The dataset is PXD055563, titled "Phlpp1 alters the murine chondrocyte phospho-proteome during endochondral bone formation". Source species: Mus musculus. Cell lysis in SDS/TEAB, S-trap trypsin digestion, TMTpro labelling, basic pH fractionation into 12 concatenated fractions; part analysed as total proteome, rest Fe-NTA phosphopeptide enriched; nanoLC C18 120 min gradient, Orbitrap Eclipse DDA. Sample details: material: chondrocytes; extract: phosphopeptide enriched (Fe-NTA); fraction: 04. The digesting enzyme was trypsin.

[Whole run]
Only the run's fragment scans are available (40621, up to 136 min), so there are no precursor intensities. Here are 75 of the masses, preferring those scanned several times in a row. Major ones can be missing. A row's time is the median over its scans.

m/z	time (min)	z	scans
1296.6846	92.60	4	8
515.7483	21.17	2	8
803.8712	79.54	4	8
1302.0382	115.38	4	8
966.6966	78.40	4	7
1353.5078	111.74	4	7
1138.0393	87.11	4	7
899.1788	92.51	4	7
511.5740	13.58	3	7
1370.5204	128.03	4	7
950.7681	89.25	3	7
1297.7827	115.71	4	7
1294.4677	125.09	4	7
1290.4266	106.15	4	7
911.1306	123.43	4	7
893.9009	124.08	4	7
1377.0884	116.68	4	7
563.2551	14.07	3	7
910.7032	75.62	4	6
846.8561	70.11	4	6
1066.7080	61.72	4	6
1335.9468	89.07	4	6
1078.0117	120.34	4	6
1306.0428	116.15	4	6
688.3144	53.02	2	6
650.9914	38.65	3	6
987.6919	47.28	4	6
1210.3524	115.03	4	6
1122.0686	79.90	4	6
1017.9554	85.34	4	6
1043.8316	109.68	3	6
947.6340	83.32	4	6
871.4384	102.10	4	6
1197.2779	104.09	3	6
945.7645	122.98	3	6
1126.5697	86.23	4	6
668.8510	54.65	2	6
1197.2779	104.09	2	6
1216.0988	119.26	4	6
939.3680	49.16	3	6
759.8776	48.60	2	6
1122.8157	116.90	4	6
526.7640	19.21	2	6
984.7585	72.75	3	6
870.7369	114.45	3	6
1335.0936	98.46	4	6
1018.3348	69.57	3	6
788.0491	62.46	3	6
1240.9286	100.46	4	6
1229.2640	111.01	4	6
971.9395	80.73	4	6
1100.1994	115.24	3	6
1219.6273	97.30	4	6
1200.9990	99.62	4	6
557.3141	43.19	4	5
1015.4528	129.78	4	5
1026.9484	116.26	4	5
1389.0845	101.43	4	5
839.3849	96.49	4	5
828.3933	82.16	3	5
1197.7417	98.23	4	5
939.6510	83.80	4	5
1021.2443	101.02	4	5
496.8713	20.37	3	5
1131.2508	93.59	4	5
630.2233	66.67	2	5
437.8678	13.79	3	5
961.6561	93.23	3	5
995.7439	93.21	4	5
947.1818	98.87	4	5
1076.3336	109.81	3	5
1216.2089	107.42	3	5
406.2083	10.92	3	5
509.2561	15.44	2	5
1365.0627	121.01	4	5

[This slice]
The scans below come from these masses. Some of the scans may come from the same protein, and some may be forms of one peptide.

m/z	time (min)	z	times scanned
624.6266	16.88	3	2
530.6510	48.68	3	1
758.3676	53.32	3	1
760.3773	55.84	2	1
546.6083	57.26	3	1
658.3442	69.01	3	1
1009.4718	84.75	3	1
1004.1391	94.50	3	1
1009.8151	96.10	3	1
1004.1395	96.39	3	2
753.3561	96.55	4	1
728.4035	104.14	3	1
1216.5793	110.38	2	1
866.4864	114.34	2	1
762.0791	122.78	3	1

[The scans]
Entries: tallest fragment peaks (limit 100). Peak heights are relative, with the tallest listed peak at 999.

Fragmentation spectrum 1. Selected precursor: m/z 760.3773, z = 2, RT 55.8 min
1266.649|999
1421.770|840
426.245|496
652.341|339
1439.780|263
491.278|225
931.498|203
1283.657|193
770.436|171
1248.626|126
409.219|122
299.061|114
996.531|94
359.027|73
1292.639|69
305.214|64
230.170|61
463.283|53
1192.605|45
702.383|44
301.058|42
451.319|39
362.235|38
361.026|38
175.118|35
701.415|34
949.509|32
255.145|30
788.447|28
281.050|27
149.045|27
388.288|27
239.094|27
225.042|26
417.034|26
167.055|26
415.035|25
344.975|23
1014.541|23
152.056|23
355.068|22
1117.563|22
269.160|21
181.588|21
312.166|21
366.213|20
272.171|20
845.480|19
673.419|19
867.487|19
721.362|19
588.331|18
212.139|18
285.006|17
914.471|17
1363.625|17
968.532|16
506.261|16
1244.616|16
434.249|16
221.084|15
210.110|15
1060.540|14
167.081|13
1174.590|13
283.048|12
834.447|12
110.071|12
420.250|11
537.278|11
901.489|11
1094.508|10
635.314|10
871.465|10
Fragment assignments:
| m/z | ion |
|---|---|
| 175.12 | y1 +R |
| 272.17 | y2 +P |
| 426.25 | y4 +PG |
| 652.34 | y6 +PE |
| 362.24 | b1 +(tmtpro)-G |
| 491.28 | b2 +E |
| 588.33 | b3 +P |
| 701.42 | b4 +L |
| 1094.51 | b7 +S(ph)PE |
| 255.15 | y2-NH3 |
| 312.17 | y3-NH3 |
| 409.22 | y4-NH3 |
| 537.28 | y5-H2O |
| 635.31 | y6-NH3 |
| 721.36 | y7-H3PO4 |
| 834.45 | y8-H3PO4 |
| 931.50 | y9-H3PO4 |
| 1060.54 | y10-H3PO4 |
| 770.44 | b5-H3PO4 |
| 867.49 | b6-H3PO4 |
| 996.53 | b7-H3PO4 |
| 463.28 | a2 |
| 673.42 | a4 |
| 305.21 | cleaved tag |
Proposed sequence: (tmtpro)-GEPLS(ph)PEPGPR
Reliability: confident
Close rivals: none close
Protein: Myb/SANT-like DNA-binding domain containing 2 (Msantd2, A0A6I8MWX7)

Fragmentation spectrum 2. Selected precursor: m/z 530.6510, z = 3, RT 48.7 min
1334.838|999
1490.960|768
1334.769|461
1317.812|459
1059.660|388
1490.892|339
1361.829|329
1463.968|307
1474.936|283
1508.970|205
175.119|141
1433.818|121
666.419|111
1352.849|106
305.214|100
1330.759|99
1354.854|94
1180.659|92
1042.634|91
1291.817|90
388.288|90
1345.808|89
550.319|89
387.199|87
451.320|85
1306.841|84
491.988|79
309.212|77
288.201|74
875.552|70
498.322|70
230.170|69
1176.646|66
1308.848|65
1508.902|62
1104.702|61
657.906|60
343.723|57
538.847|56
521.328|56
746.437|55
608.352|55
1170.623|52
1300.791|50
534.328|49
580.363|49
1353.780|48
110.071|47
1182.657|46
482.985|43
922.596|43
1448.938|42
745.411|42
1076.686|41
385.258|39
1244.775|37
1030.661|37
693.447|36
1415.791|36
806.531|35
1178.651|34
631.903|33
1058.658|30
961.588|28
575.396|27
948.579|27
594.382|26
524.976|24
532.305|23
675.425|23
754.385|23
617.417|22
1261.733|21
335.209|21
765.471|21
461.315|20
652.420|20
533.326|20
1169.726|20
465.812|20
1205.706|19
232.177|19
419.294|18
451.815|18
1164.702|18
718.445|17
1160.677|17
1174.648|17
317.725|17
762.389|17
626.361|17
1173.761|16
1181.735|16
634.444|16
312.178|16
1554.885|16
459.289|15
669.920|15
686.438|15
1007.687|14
Fragment assignments:
| m/z | ion |
|---|---|
| 451.32 | y1 +K(tmtpro) |
| 580.36 | y2 +E |
| 693.45 | y3 +L |
| 806.53 | y4 +L |
| 461.32 | b1 +(tmtpro)-R |
| 617.42 | b2 +R |
| 309.21 | b2++ |
| 875.55 | y5-H3PO4 |
| 686.44 | b3-H3PO4 |
| 343.72 | b3-H3PO4++ |
| 521.33 | b6-H3PO4++ |
| 524.98 | precursor-NH3+++ |
| 305.21 | cleaved tag |
Proposed sequence: (tmtpro)-RRS(ph)LLEK(tmtpro)
Reliability: possible
Close rivals: (tmtpro)-RRS(ph)ILEK(tmtpro) (unlikely)
The sequence fits with Ile and with Leu.
Protein: FYVE, RhoGEF and PH domain-containing protein 1 (Fgd1, P52734) (or a close relative)

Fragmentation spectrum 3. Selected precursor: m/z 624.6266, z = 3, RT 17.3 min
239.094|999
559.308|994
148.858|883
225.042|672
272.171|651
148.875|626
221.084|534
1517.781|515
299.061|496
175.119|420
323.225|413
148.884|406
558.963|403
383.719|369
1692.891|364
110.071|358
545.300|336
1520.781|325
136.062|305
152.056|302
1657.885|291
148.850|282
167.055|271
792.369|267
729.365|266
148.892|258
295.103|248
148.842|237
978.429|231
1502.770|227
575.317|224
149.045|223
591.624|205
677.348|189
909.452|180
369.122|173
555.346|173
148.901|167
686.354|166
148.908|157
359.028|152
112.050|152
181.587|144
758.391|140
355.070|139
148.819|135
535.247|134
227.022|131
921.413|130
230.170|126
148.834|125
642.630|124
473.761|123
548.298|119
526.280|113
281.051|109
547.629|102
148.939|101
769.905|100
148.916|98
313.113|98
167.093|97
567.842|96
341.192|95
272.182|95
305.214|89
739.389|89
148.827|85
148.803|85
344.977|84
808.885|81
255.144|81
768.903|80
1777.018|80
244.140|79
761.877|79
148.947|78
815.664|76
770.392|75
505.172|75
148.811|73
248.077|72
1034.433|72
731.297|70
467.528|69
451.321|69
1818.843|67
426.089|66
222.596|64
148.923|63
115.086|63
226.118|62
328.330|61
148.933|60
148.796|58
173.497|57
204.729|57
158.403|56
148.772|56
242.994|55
Fragment assignments: no assignments
Proposed sequence: no reliable match

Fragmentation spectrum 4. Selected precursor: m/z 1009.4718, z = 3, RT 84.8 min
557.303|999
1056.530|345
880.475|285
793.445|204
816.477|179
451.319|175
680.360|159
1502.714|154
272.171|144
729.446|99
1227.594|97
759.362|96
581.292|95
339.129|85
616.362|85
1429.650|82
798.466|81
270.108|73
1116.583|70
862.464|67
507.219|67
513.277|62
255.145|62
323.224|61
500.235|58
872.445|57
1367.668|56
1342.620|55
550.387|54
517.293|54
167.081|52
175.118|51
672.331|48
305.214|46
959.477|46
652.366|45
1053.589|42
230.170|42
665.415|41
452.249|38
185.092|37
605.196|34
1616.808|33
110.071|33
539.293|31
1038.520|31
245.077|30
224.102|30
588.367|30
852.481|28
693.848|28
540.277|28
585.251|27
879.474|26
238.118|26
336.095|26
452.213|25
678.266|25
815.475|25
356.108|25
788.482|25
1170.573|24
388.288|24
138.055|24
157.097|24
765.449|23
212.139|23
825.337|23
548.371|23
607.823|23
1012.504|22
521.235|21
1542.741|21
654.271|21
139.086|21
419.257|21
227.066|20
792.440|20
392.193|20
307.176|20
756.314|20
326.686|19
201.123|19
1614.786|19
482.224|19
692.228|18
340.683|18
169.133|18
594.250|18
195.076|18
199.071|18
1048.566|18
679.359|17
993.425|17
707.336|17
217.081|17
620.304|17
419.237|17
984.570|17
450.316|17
Fragment assignments:
| m/z | ion |
|---|---|
| 175.12 | y1 +R |
| 272.17 | y2 +P |
| 557.30 | y5 +PST |
| 672.33 | y6 +D |
| 759.36 | y7 +S |
| 872.45 | y8 +L |
| 959.48 | y9 +S |
| 1056.53 | y10 +P |
| 1170.57 | y11 +N |
| 1227.59 | y12 +G |
| 1342.62 | y13 +D |
| 1429.65 | y14 +S |
| 1542.74 | y15 +L |
| 452.25 | b1 +(tmtpro)-M(ox) |
| 581.29 | b2 +E |
| 680.36 | b3 +V |
| 793.45 | b4 +L |
| 880.48 | b5 +S |
| 1048.57 | b7 +PA |
| 255.15 | y2-NH3 |
| 539.29 | y5-H2O |
| 540.28 | y5-NH3 |
| 1038.52 | y10-H2O |
| 517.29 | b2-CH4SO |
| 616.36 | b3-CH4SO |
| 729.45 | b4-CH4SO |
| 816.48 | b5-CH4SO |
| 862.46 | b5-H2O |
| 984.57 | b7-CH4SO |
| 652.37 | a3 |
| 765.45 | a4 |
| 852.48 | a5 |
| 157.10 | int SP-CO |
| 167.08 | int SP-H2O |
| 185.09 | int SP |
| 201.12 | int LS |
| 270.11 | int PGD |
| 336.10 | int PAS(ph) |
| 500.24 | int PSLSD |
| 585.25 | int PGDLSD |
| 605.20 | int PAS(ph)PGD |
| 305.21 | cleaved tag |
Proposed sequence: (tmtpro)-M(ox)EVLSPAS(ph)PGDLSDGNPSLSDPSTPR
Reliability: confident
Close rivals: none close
Protein: Myb/SANT-like DNA-binding domain containing 2 (Msantd2, A0A6I8MWX7)

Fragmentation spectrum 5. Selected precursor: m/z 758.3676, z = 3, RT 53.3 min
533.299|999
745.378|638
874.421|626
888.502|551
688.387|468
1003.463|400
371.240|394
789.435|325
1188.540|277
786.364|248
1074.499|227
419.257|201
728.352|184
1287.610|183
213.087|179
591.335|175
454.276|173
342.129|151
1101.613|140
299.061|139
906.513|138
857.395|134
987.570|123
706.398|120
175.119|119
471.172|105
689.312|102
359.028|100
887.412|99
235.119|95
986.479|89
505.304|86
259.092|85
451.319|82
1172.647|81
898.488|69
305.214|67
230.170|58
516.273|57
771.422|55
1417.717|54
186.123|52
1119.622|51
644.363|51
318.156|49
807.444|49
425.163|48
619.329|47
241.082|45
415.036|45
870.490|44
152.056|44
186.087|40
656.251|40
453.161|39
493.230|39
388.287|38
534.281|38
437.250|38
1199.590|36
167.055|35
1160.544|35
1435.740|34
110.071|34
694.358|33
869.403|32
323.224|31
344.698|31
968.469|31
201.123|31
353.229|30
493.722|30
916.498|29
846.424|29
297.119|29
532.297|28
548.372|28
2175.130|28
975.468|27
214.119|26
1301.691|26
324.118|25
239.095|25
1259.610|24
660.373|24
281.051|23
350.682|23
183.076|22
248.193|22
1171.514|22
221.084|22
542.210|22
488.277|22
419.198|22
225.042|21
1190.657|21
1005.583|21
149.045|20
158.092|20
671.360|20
Fragment assignments:
| m/z | ion |
|---|---|
| 175.12 | y1 +R |
| 371.24 | y3 +PV |
| 186.12 | y3++ |
| 689.31 | y5 +HT(ph) |
| 786.36 | y6 +P |
| 887.41 | y7 +T |
| 986.48 | y8 +V |
| 1199.59 | y10 +NV |
| 419.26 | b1 +(tmtpro)-N |
| 533.30 | b2 +N |
| 745.38 | b4 +PD |
| 874.42 | b5 +E |
| 1003.46 | b6 +E |
| 1074.50 | b7 +A |
| 1188.54 | b8 +N |
| 1287.61 | b9 +V |
| 158.09 | y1-NH3 |
| 353.23 | y3-H2O |
| 454.28 | y4-H3PO4 |
| 591.34 | y5-H3PO4 |
| 688.39 | y6-H3PO4 |
| 344.70 | y6-H3PO4++ |
| 789.44 | y7-H3PO4 |
| 869.40 | y7-H2O |
| 888.50 | y8-H3PO4 |
| 968.47 | y8-H2O |
| 987.57 | y9-H3PO4 |
| 1101.61 | y10-H3PO4 |
| 1172.65 | y11-H3PO4 |
| 1301.69 | y12-H3PO4 |
| 516.27 | b2-NH3 |
| 728.35 | b4-NH3 |
| 857.40 | b5-NH3 |
| 1171.51 | b8-NH3 |
| 505.30 | a2 |
| 846.42 | a5 |
| 975.47 | a6 |
| 1160.54 | a8 |
| 1259.61 | a9 |
| 186.09 | int AN |
| 201.12 | int VT |
| 213.09 | int PD |
| 214.12 | int NV |
| 235.12 | int PH |
| 241.08 | int EE-H2O |
| 259.09 | int EE |
| 324.12 | int PDE-H2O |
| 342.13 | int PDE |
| 471.17 | int PDEE |
| 542.21 | int PDEEA |
| 656.25 | int PDEEAN |
| 110.07 | H immonium |
| 305.21 | cleaved tag |
Proposed sequence: (tmtpro)-NNPDEEANVVTPHT(ph)PVR
Reliability: confident
Close rivals: none close
Protein: Retinoblastoma-associated protein (Rb1, P13405)

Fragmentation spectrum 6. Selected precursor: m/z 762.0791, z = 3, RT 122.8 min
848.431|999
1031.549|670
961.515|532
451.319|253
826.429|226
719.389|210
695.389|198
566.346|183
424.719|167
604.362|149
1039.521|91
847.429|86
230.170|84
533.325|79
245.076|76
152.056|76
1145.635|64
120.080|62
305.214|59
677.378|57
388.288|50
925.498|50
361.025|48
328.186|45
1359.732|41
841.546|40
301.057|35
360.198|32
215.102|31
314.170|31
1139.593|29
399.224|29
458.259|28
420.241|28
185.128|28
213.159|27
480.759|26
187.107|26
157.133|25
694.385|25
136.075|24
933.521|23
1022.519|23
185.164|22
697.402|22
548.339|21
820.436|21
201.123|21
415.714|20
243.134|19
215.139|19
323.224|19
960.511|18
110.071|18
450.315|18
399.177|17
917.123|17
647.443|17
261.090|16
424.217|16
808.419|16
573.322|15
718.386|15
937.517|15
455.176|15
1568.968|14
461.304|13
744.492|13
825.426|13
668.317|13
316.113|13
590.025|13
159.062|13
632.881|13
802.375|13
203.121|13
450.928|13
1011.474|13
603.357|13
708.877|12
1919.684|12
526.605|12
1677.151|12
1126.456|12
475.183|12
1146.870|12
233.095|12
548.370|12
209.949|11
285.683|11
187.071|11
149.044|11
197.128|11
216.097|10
Fragment assignments:
| m/z | ion |
|---|---|
| 451.32 | y1 +K(tmtpro) |
| 566.35 | y2 +D |
| 695.39 | y3 +E |
| 826.43 | y4 +M |
| 925.50 | y5 +V |
| 1139.59 | y7 +VD |
| 420.24 | b1 +(tmtpro)-D |
| 533.33 | b2 +L |
| 604.36 | b3 +A |
| 719.39 | b4 +D |
| 848.43 | b5 +E |
| 961.52 | b6 +L |
| 1145.64 | b8 +AL |
| 1359.73 | b10 +VD |
| 548.34 | y2-H2O |
| 677.38 | y3-H2O |
| 808.42 | y4-H2O |
| 1022.52 | y6-H2O |
| 820.44 | a5 |
| 933.52 | a6 |
| 157.13 | int LA-CO |
| 185.13 | int LA |
| 185.16 | int LV-CO |
| 187.07 | int AD |
| 187.11 | int VD-CO |
| 213.16 | int LV |
| 215.10 | int VD |
| 215.14 | int EL-CO |
| 233.10 | int ME-CO |
| 243.13 | int EL |
| 245.08 | int DE |
| 261.09 | int ME |
| 314.17 | int ELA |
| 316.11 | int ADE |
| 328.19 | int LVD |
| 399.22 | int ALVD |
| 475.18 | int DVME |
| 305.21 | cleaved tag |
Proposed sequence: (tmtpro)-DLADELALVDVMEDK(tmtpro)
Reliability: confident
Close rivals: none close
Protein: L-lactate dehydrogenase A chain (Ldha, P06151)

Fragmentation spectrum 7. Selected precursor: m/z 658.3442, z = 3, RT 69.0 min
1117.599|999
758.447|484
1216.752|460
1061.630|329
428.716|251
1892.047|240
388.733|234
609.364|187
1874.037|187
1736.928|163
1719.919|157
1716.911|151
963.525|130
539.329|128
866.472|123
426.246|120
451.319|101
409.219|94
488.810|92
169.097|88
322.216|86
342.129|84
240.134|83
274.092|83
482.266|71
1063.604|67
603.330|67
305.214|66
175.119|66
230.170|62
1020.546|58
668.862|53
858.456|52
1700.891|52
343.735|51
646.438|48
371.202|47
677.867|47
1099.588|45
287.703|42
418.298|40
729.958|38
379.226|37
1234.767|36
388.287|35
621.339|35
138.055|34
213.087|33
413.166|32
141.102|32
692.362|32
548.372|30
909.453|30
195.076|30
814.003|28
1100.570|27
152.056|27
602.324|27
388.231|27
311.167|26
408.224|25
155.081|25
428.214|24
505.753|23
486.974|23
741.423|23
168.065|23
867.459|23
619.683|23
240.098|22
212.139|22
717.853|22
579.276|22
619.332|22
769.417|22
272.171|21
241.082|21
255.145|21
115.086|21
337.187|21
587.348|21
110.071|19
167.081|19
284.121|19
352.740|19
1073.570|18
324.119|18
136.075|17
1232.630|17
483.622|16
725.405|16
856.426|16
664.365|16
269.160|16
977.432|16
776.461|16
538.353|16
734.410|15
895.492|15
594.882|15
Fragment assignments:
| m/z | ion |
|---|---|
| 175.12 | y1 +R |
| 272.17 | y2 +P |
| 426.25 | y4 +PG |
| 539.33 | y5 +I |
| 769.42 | y7 +TE |
| 866.47 | y8 +P |
| 963.53 | y9 +P |
| 482.27 | y9++ |
| 1020.55 | y10 +G |
| 1117.60 | y11 +P |
| 1232.63 | y12 +D |
| 418.30 | b1 +(tmtpro)-L |
| 287.70 | b2++ +R |
| 371.20 | b3++ +S(ph) |
| 856.43 | b4 +D |
| 428.72 | b4++ |
| 505.75 | b6++ +PG |
| 717.85 | b10++ |
| 255.15 | y2-NH3 |
| 409.22 | y4-NH3 |
| 1099.59 | y11-H2O |
| 1100.57 | y11-NH3 |
| 322.22 | b3-H3PO4++ |
| 758.45 | b4-H3PO4 |
| 668.86 | b10-H3PO4++ |
| 725.41 | b11-H3PO4++ |
| 155.08 | int PG |
| 213.09 | int DP |
| 579.28 | int PGPPTE |
| 305.21 | cleaved tag |
Proposed sequence: (tmtpro)-LRS(ph)DPGPPTEIPGPR
Reliability: confident
Close rivals: none close
Protein: FYVE, RhoGEF and PH domain-containing protein 1 (Fgd1, P52734)

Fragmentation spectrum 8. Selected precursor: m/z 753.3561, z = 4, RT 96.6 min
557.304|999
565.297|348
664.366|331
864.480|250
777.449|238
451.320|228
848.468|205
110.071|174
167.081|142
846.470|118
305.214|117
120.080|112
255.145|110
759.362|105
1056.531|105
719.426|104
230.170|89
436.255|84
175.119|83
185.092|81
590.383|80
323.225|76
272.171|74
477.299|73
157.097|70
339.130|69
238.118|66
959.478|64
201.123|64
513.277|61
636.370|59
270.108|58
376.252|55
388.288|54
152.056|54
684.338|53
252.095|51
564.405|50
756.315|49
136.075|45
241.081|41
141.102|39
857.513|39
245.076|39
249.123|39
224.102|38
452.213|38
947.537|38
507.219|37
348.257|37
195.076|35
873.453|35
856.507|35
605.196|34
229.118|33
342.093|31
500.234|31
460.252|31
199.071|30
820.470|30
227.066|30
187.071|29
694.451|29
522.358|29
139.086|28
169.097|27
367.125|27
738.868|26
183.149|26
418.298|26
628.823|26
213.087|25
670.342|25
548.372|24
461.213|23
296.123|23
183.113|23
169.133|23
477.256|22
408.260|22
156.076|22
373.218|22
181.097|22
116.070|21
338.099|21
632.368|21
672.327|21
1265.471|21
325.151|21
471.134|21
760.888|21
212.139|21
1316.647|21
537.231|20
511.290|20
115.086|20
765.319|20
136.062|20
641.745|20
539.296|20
Against scan 4, the neutral mass is about 16.00 Da lighter. Recurring here: that scan's y1, y2, y5, y6, y7, y9 and y10. Moved by the same mass: scan 4's b1 to 436.26, b2 to 565.30, b3 to 664.37, b4 to 777.45, b5 to 864.48.
Fragment assignments:
| m/z | ion |
|---|---|
| 175.12 | y1 +R |
| 272.17 | y2 +P |
| 373.22 | y3 +T |
| 460.25 | y4 +S |
| 557.30 | y5 +P |
| 672.33 | y6 +D |
| 759.36 | y7 +S |
| 959.48 | y9 +SL |
| 1056.53 | y10 +P |
| 436.26 | b1 +(tmtpro)-M |
| 565.30 | b2 +E |
| 664.37 | b3 +V |
| 777.45 | b4 +L |
| 864.48 | b5 +S |
| 255.15 | y2-NH3 |
| 539.30 | y5-H2O |
| 846.47 | b5-H2O |
| 408.26 | a1 |
| 636.37 | a3 |
| 141.10 | int PA-CO |
| 157.10 | int SP-CO |
| 167.08 | int SP-H2O |
| 169.10 | int PA |
| 183.11 | int LS-H2O |
| 185.09 | int SP |
| 201.12 | int LS |
| 213.09 | int DP |
| 229.12 | int EV |
| 270.11 | int PGD |
| 500.23 | int PSLSD |
| 605.20 | int PAS(ph)PGD |
| 305.21 | cleaved tag |
Proposed sequence: (tmtpro)-MEVLSPAS(ph)PGDLSDGNPSLSDPSTPR
Reliability: likely
Close rivals: (tmtpro)-MEVLSPASPGDLS(ph)DGNPSLSDPSTPR (unlikely)
Same sequence; the site is what is uncertain.
Protein: Myb/SANT-like DNA-binding domain containing 2 (Msantd2, A0A6I8MWX7)

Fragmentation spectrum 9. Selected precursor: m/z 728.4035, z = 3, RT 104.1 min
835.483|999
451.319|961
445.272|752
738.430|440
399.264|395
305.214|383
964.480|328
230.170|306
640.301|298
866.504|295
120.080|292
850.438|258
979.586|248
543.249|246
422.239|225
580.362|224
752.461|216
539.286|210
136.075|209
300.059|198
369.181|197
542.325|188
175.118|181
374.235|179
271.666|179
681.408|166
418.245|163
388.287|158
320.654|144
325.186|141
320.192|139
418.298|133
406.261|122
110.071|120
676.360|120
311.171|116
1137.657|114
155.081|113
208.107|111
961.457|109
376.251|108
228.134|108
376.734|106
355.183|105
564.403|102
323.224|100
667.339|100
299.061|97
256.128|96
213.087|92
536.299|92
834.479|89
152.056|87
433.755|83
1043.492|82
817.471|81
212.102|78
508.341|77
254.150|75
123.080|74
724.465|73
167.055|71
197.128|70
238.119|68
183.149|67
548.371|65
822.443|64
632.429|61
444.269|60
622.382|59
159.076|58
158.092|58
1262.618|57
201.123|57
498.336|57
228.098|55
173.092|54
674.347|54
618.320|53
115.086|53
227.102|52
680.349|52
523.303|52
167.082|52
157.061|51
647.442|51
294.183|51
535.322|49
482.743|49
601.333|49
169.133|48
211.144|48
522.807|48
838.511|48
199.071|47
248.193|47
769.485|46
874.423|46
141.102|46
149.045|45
Fragment assignments:
| m/z | ion |
|---|---|
| 451.32 | y1 +K(tmtpro) |
| 580.36 | y2 +E |
| 681.41 | y3 +T |
| 738.43 | y4 +G |
| 835.48 | y5 +P |
| 418.25 | y5++ |
| 543.25 | b2 +(tmtpro)-S(ph)A |
| 640.30 | b3 +P |
| 850.44 | b5 +PL |
| 964.48 | b6 +N |
| 817.47 | y5-H2O |
| 445.27 | b2-H3PO4 |
| 542.33 | b3-H3PO4 |
| 752.46 | b5-H3PO4 |
| 866.50 | b6-H3PO4 |
| 979.59 | b7-H3PO4 |
| 1137.66 | b9-H3PO4 |
| 822.44 | a5 |
| 155.08 | int PG |
| 159.08 | int TG |
| 183.15 | int PL-CO |
| 211.14 | int PL |
| 228.13 | int LN |
| 238.12 | int PGT-H2O |
| 256.13 | int PGT |
| 325.19 | int PLN |
| 422.24 | int PPLN |
| 535.32 | int PPLNL |
| 305.21 | cleaved tag |
Proposed sequence: (tmtpro)-S(ph)APPLNLTGLPGTEK(tmtpro)
Reliability: confident
Close rivals: none close
Protein: Transcriptional adapter 2-alpha (Tada2a, Q8CHV6)

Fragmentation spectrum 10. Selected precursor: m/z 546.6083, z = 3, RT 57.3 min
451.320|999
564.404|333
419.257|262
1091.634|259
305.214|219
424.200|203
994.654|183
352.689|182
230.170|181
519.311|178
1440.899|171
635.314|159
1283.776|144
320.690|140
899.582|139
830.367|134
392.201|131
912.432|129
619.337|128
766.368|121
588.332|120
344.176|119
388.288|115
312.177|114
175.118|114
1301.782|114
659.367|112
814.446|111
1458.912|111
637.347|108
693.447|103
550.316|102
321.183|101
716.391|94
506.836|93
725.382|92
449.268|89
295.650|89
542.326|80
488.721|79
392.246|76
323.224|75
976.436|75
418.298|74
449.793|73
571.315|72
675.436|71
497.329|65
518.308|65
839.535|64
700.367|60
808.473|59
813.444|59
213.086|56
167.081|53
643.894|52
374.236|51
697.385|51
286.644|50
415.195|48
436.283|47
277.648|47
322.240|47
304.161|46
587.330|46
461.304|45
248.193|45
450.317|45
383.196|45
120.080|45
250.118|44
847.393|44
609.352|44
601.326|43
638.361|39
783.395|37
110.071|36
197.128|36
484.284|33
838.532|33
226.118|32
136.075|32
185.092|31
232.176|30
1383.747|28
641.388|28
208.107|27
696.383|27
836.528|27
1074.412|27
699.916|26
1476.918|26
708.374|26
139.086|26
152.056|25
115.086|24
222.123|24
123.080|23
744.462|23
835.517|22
Fragment assignments:
| m/z | ion |
|---|---|
| 451.32 | y1 +K(tmtpro) |
| 564.40 | y2 +I |
| 693.45 | y3 +E |
| 808.47 | y4 +D |
| 419.26 | b1 +(tmtpro)-N |
| 1074.41 | b6 |
| 675.44 | y3-H2O |
| 635.31 | b3-H3PO4 |
| 847.39 | b5-H3PO4 |
| 976.44 | b6-H3PO4 |
| 305.21 | cleaved tag |
Proposed sequence: (tmtpro)-NM(ox)S(ph)PDEIK(tmtpro)
Reliability: confident
Close rivals: none close
Protein: SAP30-binding protein (Sap30bp, Q02614)

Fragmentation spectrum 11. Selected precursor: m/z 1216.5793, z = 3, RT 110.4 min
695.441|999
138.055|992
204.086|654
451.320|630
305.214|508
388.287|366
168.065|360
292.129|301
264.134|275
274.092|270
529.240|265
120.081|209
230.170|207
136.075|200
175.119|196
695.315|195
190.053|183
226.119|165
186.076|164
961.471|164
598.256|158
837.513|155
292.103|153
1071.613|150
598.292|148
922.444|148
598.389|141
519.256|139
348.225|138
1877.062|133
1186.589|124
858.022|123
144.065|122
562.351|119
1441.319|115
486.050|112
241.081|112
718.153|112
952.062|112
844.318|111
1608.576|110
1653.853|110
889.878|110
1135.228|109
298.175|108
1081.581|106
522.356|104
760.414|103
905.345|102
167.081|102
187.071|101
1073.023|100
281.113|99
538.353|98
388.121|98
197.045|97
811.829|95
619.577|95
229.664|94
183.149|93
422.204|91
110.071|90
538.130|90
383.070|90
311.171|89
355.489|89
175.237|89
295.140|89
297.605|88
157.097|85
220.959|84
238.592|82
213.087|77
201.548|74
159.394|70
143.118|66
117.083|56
Fragment assignments: no assignments
Proposed sequence: no peptide assigned

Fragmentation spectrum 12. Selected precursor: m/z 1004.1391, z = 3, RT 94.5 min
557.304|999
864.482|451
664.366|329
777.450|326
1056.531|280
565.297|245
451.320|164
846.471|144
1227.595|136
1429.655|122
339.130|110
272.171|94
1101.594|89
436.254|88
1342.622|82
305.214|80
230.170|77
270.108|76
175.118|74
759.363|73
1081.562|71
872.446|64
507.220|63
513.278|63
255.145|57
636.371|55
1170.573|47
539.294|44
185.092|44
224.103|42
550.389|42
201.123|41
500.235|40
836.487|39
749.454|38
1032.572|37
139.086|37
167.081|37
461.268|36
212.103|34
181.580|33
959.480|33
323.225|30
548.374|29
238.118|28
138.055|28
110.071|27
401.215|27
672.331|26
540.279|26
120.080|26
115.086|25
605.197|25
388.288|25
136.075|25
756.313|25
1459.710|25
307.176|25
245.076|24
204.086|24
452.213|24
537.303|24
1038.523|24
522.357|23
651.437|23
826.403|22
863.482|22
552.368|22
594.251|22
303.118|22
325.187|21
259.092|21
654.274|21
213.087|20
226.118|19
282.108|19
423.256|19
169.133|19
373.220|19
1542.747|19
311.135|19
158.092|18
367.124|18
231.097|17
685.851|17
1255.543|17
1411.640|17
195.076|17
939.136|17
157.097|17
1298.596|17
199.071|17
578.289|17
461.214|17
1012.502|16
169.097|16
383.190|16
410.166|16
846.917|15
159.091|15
Against scan 4, the neutral mass is about 16.00 Da lighter. The peaks in common include that scan's y8, y9, y10, y11, y12, y13, y14 and y15. Moved by the same mass: that scan's b1 to 436.25, b2 to 565.30, b3 to 664.37, b4 to 777.45, b5 to 864.48.
Fragment assignments:
| m/z | ion |
|---|---|
| 175.12 | y1 +R |
| 272.17 | y2 +P |
| 373.22 | y3 +T |
| 557.30 | y5 +PS |
| 672.33 | y6 +D |
| 759.36 | y7 +S |
| 872.45 | y8 +L |
| 959.48 | y9 +S |
| 1056.53 | y10 +P |
| 1170.57 | y11 +N |
| 1227.60 | y12 +G |
| 1342.62 | y13 +D |
| 1429.66 | y14 +S |
| 1542.75 | y15 +L |
| 436.25 | b1 +(tmtpro)-M |
| 565.30 | b2 +E |
| 664.37 | b3 +V |
| 777.45 | b4 +L |
| 864.48 | b5 +S |
| 1032.57 | b7 +PA |
| 158.09 | y1-NH3 |
| 255.15 | y2-NH3 |
| 539.29 | y5-H2O |
| 540.28 | y5-NH3 |
| 1038.52 | y10-H2O |
| 1411.64 | y14-H2O |
| 846.47 | b5-H2O |
| 1101.59 | b8-H3PO4 |
| 537.30 | a2 |
| 636.37 | a3 |
| 749.45 | a4 |
| 836.49 | a5 |
| 157.10 | int SP-CO |
| 167.08 | int SP-H2O |
| 169.10 | int PA |
| 185.09 | int SP |
| 201.12 | int LS |
| 212.10 | int NP |
| 213.09 | int DP |
| 270.11 | int PGD |
| 383.19 | int PGDL |
| 500.24 | int PSLSD |
| 605.20 | int PAS(ph)PGD |
| 305.21 | cleaved tag |
Proposed sequence: (tmtpro)-MEVLSPAS(ph)PGDLSDGNPSLSDPSTPR
Reliability: confident
Close rivals: none close
Protein: Myb/SANT-like DNA-binding domain containing 2 (Msantd2, A0A6I8MWX7)

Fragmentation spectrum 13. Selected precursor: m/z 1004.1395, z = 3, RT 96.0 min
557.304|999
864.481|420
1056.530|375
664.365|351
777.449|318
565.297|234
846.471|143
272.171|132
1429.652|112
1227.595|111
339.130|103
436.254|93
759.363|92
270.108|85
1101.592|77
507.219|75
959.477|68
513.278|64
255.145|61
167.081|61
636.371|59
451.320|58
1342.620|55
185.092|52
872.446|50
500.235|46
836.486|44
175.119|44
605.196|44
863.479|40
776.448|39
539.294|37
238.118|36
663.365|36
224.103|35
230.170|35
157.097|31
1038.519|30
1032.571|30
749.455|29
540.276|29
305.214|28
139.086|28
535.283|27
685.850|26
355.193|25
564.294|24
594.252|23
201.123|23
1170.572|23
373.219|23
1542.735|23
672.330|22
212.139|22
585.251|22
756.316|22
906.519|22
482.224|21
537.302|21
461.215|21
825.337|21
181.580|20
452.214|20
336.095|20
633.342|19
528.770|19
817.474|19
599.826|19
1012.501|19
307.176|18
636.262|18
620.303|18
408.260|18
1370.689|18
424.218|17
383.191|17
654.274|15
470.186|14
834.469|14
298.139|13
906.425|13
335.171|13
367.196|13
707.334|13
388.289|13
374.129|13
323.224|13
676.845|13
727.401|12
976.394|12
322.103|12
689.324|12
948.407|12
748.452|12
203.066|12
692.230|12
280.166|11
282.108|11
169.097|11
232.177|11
The same precursor as scan 12, but 2 min later. Shared peaks include scan 12's y8, y9, y10, y11, y12, y13, y14 and y15.
Fragment assignments:
| m/z | ion |
|---|---|
| 175.12 | y1 +R |
| 272.17 | y2 +P |
| 373.22 | y3 +T |
| 557.30 | y5 +PS |
| 672.33 | y6 +D |
| 759.36 | y7 +S |
| 872.45 | y8 +L |
| 959.48 | y9 +S |
| 1056.53 | y10 +P |
| 528.77 | y10++ |
| 1170.57 | y11 +N |
| 1227.60 | y12 +G |
| 1342.62 | y13 +D |
| 1429.65 | y14 +S |
| 1542.74 | y15 +L |
| 906.43 | y18++ +PGD |
| 436.25 | b1 +(tmtpro)-M |
| 565.30 | b2 +E |
| 664.37 | b3 +V |
| 777.45 | b4 +L |
| 864.48 | b5 +S |
| 1032.57 | b7 +PA |
| 255.15 | y2-NH3 |
| 539.29 | y5-H2O |
| 540.28 | y5-NH3 |
| 1038.52 | y10-H2O |
| 846.47 | b5-H2O |
| 1101.59 | b8-H3PO4 |
| 1370.69 | b11-H3PO4 |
| 408.26 | a1 |
| 537.30 | a2 |
| 636.37 | a3 |
| 749.46 | a4 |
| 836.49 | a5 |
| 157.10 | int SP-CO |
| 167.08 | int SP-H2O |
| 169.10 | int PA |
| 185.09 | int SP |
| 201.12 | int LS |
| 203.07 | int SD |
| 270.11 | int PGD |
| 336.10 | int PAS(ph) |
| 374.13 | int SDGN |
| 383.19 | int PGDL |
| 500.24 | int PSLSD |
| 585.25 | int PGDLSD |
| 605.20 | int PAS(ph)PGD |
| 305.21 | cleaved tag |
Proposed sequence: (tmtpro)-MEVLSPAS(ph)PGDLSDGNPSLSDPSTPR
Reliability: confident
Close rivals: none close
Protein: Myb/SANT-like DNA-binding domain containing 2 (Msantd2, A0A6I8MWX7)

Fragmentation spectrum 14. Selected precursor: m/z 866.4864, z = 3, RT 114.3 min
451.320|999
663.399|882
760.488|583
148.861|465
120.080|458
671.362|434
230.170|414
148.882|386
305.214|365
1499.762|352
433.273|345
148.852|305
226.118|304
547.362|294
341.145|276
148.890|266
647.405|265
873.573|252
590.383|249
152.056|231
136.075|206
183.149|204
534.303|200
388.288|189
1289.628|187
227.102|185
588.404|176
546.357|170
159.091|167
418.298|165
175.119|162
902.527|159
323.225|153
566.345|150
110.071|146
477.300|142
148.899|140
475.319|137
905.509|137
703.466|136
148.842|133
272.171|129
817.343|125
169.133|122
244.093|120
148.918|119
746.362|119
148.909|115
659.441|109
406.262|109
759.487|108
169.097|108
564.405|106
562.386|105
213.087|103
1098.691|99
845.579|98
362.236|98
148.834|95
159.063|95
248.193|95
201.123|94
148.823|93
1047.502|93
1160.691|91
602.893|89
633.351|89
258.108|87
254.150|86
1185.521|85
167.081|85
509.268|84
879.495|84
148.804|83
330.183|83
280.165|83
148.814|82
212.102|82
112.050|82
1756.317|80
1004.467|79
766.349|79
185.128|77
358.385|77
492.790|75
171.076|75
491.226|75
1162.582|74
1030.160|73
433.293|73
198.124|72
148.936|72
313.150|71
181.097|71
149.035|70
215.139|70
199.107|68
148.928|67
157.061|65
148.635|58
Fragment assignments:
| m/z | ion |
|---|---|
| 175.12 | y1 +R |
| 534.30 | y4 +PVY |
| 671.36 | y5 +H |
| 1047.50 | y8 +FND |
| 1289.63 | y10 +LE |
| 1499.76 | y12 +PL |
| 406.26 | b1 +(tmtpro)-T |
| 477.30 | b2 +A |
| 590.38 | b3 +I |
| 703.47 | b4 +L |
| 760.49 | b5 +G |
| 873.57 | b6 +L |
| 1098.69 | b8 +PQ |
| 562.39 | a3 |
| 845.58 | a6 |
| 110.07 | H immonium |
| 120.08 | F immonium |
| 136.08 | Y immonium |
| 305.21 | cleaved tag |
Proposed sequence: (tmtpro)-TAILGLPQPLLEFNDHPVYR
Reliability: confident
Close rivals: none close
Protein: Exportin-5 (Xpo5, Q924C1)

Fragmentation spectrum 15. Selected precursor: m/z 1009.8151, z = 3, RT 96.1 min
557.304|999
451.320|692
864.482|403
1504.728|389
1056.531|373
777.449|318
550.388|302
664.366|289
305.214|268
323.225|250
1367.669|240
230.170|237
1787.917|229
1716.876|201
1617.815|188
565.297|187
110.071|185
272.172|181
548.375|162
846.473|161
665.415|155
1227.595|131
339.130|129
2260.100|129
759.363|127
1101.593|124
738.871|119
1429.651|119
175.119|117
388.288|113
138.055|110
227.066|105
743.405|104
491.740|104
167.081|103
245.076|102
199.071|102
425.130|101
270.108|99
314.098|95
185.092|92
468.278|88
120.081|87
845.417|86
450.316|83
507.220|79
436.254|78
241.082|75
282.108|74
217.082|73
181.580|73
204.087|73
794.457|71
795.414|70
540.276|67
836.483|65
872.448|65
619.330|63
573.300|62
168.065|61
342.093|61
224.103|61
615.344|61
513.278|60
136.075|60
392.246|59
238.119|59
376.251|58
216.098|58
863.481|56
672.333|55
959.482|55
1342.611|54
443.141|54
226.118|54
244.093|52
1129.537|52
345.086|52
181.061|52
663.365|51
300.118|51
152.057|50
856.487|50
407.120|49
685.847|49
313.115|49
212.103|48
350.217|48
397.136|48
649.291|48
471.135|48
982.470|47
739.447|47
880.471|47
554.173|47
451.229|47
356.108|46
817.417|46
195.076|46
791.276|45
Fragment assignments:
| m/z | ion |
|---|---|
| 175.12 | y1 +R |
| 272.17 | y2 +P |
| 557.30 | y5 +PST |
| 672.33 | y6 +D |
| 759.36 | y7 +S |
| 872.45 | y8 +L |
| 959.48 | y9 +S |
| 1056.53 | y10 +P |
| 1227.60 | y12 +GN |
| 1342.61 | y13 +D |
| 1429.65 | y14 +S |
| 436.25 | b1 +(tmtpro)-M |
| 565.30 | b2 +E |
| 664.37 | b3 +V |
| 777.45 | b4 +L |
| 864.48 | b5 +S |
| 540.28 | y5-NH3 |
| 846.47 | b5-H2O |
| 1101.59 | b8-H3PO4 |
| 836.48 | a5 |
| 282.11 | int SDP-H2O |
| 300.12 | int SDP |
| 305.21 | cleaved tag |
Proposed sequence: (tmtpro)-MEVLSPAS(ph)P(ox)GDLSDGNPSLSDPSTPR as its M+1 isotope
Reliability: probable
Close rivals: none close
Protein: Myb/SANT-like DNA-binding domain containing 2 (Msantd2, A0A6I8MWX7)

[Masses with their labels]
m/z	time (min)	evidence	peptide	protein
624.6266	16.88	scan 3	unassigned	-
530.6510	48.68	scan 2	(tmtpro)-RRS(ph)LLEK(tmtpro) (I or L uncertain)	Fgd1 (or a close relative)
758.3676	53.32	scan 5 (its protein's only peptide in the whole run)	(tmtpro)-NNPDEEANVVTPHT(ph)PVR	Rb1 (rests on one peptide)
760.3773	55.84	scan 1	(tmtpro)-GEPLS(ph)PEPGPR	Msantd2
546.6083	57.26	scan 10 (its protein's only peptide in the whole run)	(tmtpro)-NM(ox)S(ph)PDEIK(tmtpro)	Sap30bp (rests on one peptide)
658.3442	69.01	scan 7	(tmtpro)-LRS(ph)DPGPPTEIPGPR	Fgd1
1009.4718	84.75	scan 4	(tmtpro)-M(ox)EVLSPAS(ph)PGDLSDGNPSLSDPSTPR	Msantd2
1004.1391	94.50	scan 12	(tmtpro)-MEVLSPAS(ph)PGDLSDGNPSLSDPSTPR	Msantd2
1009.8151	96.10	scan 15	(tmtpro)-MEVLSPAS(ph)P(ox)GDLSDGNPSLSDPSTPR as its M+1 isotope	Msantd2
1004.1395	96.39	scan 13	(tmtpro)-MEVLSPAS(ph)PGDLSDGNPSLSDPSTPR	Msantd2
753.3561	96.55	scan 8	(tmtpro)-MEVLSPAS(ph)PGDLSDGNPSLSDPSTPR (site uncertain)	Msantd2
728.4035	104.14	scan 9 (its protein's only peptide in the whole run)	(tmtpro)-S(ph)APPLNLTGLPGTEK(tmtpro)	Tada2a (rests on one peptide)
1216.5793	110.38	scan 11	unassigned	-
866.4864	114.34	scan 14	(tmtpro)-TAILGLPQPLLEFNDHPVYR	Xpo5
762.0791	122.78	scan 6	(tmtpro)-DLADELALVDVMEDK(tmtpro)	Ldha

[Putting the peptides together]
- Scans 1, 4, 8, 12, 13 and 15: 2 peptides of Myb/SANT-like DNA-binding domain containing 2 (Msantd2, A0A6I8MWX7). These scans cover residues 53-63 and 108-133 of its 647 residues.
- Scans 2 and 7: 2 peptides of FYVE, RhoGEF and PH domain-containing protein 1 (Fgd1, P52734). These scans cover residues 133-147 and 806-812 of its 960 residues. 1 of the peptides could also come from a close relative.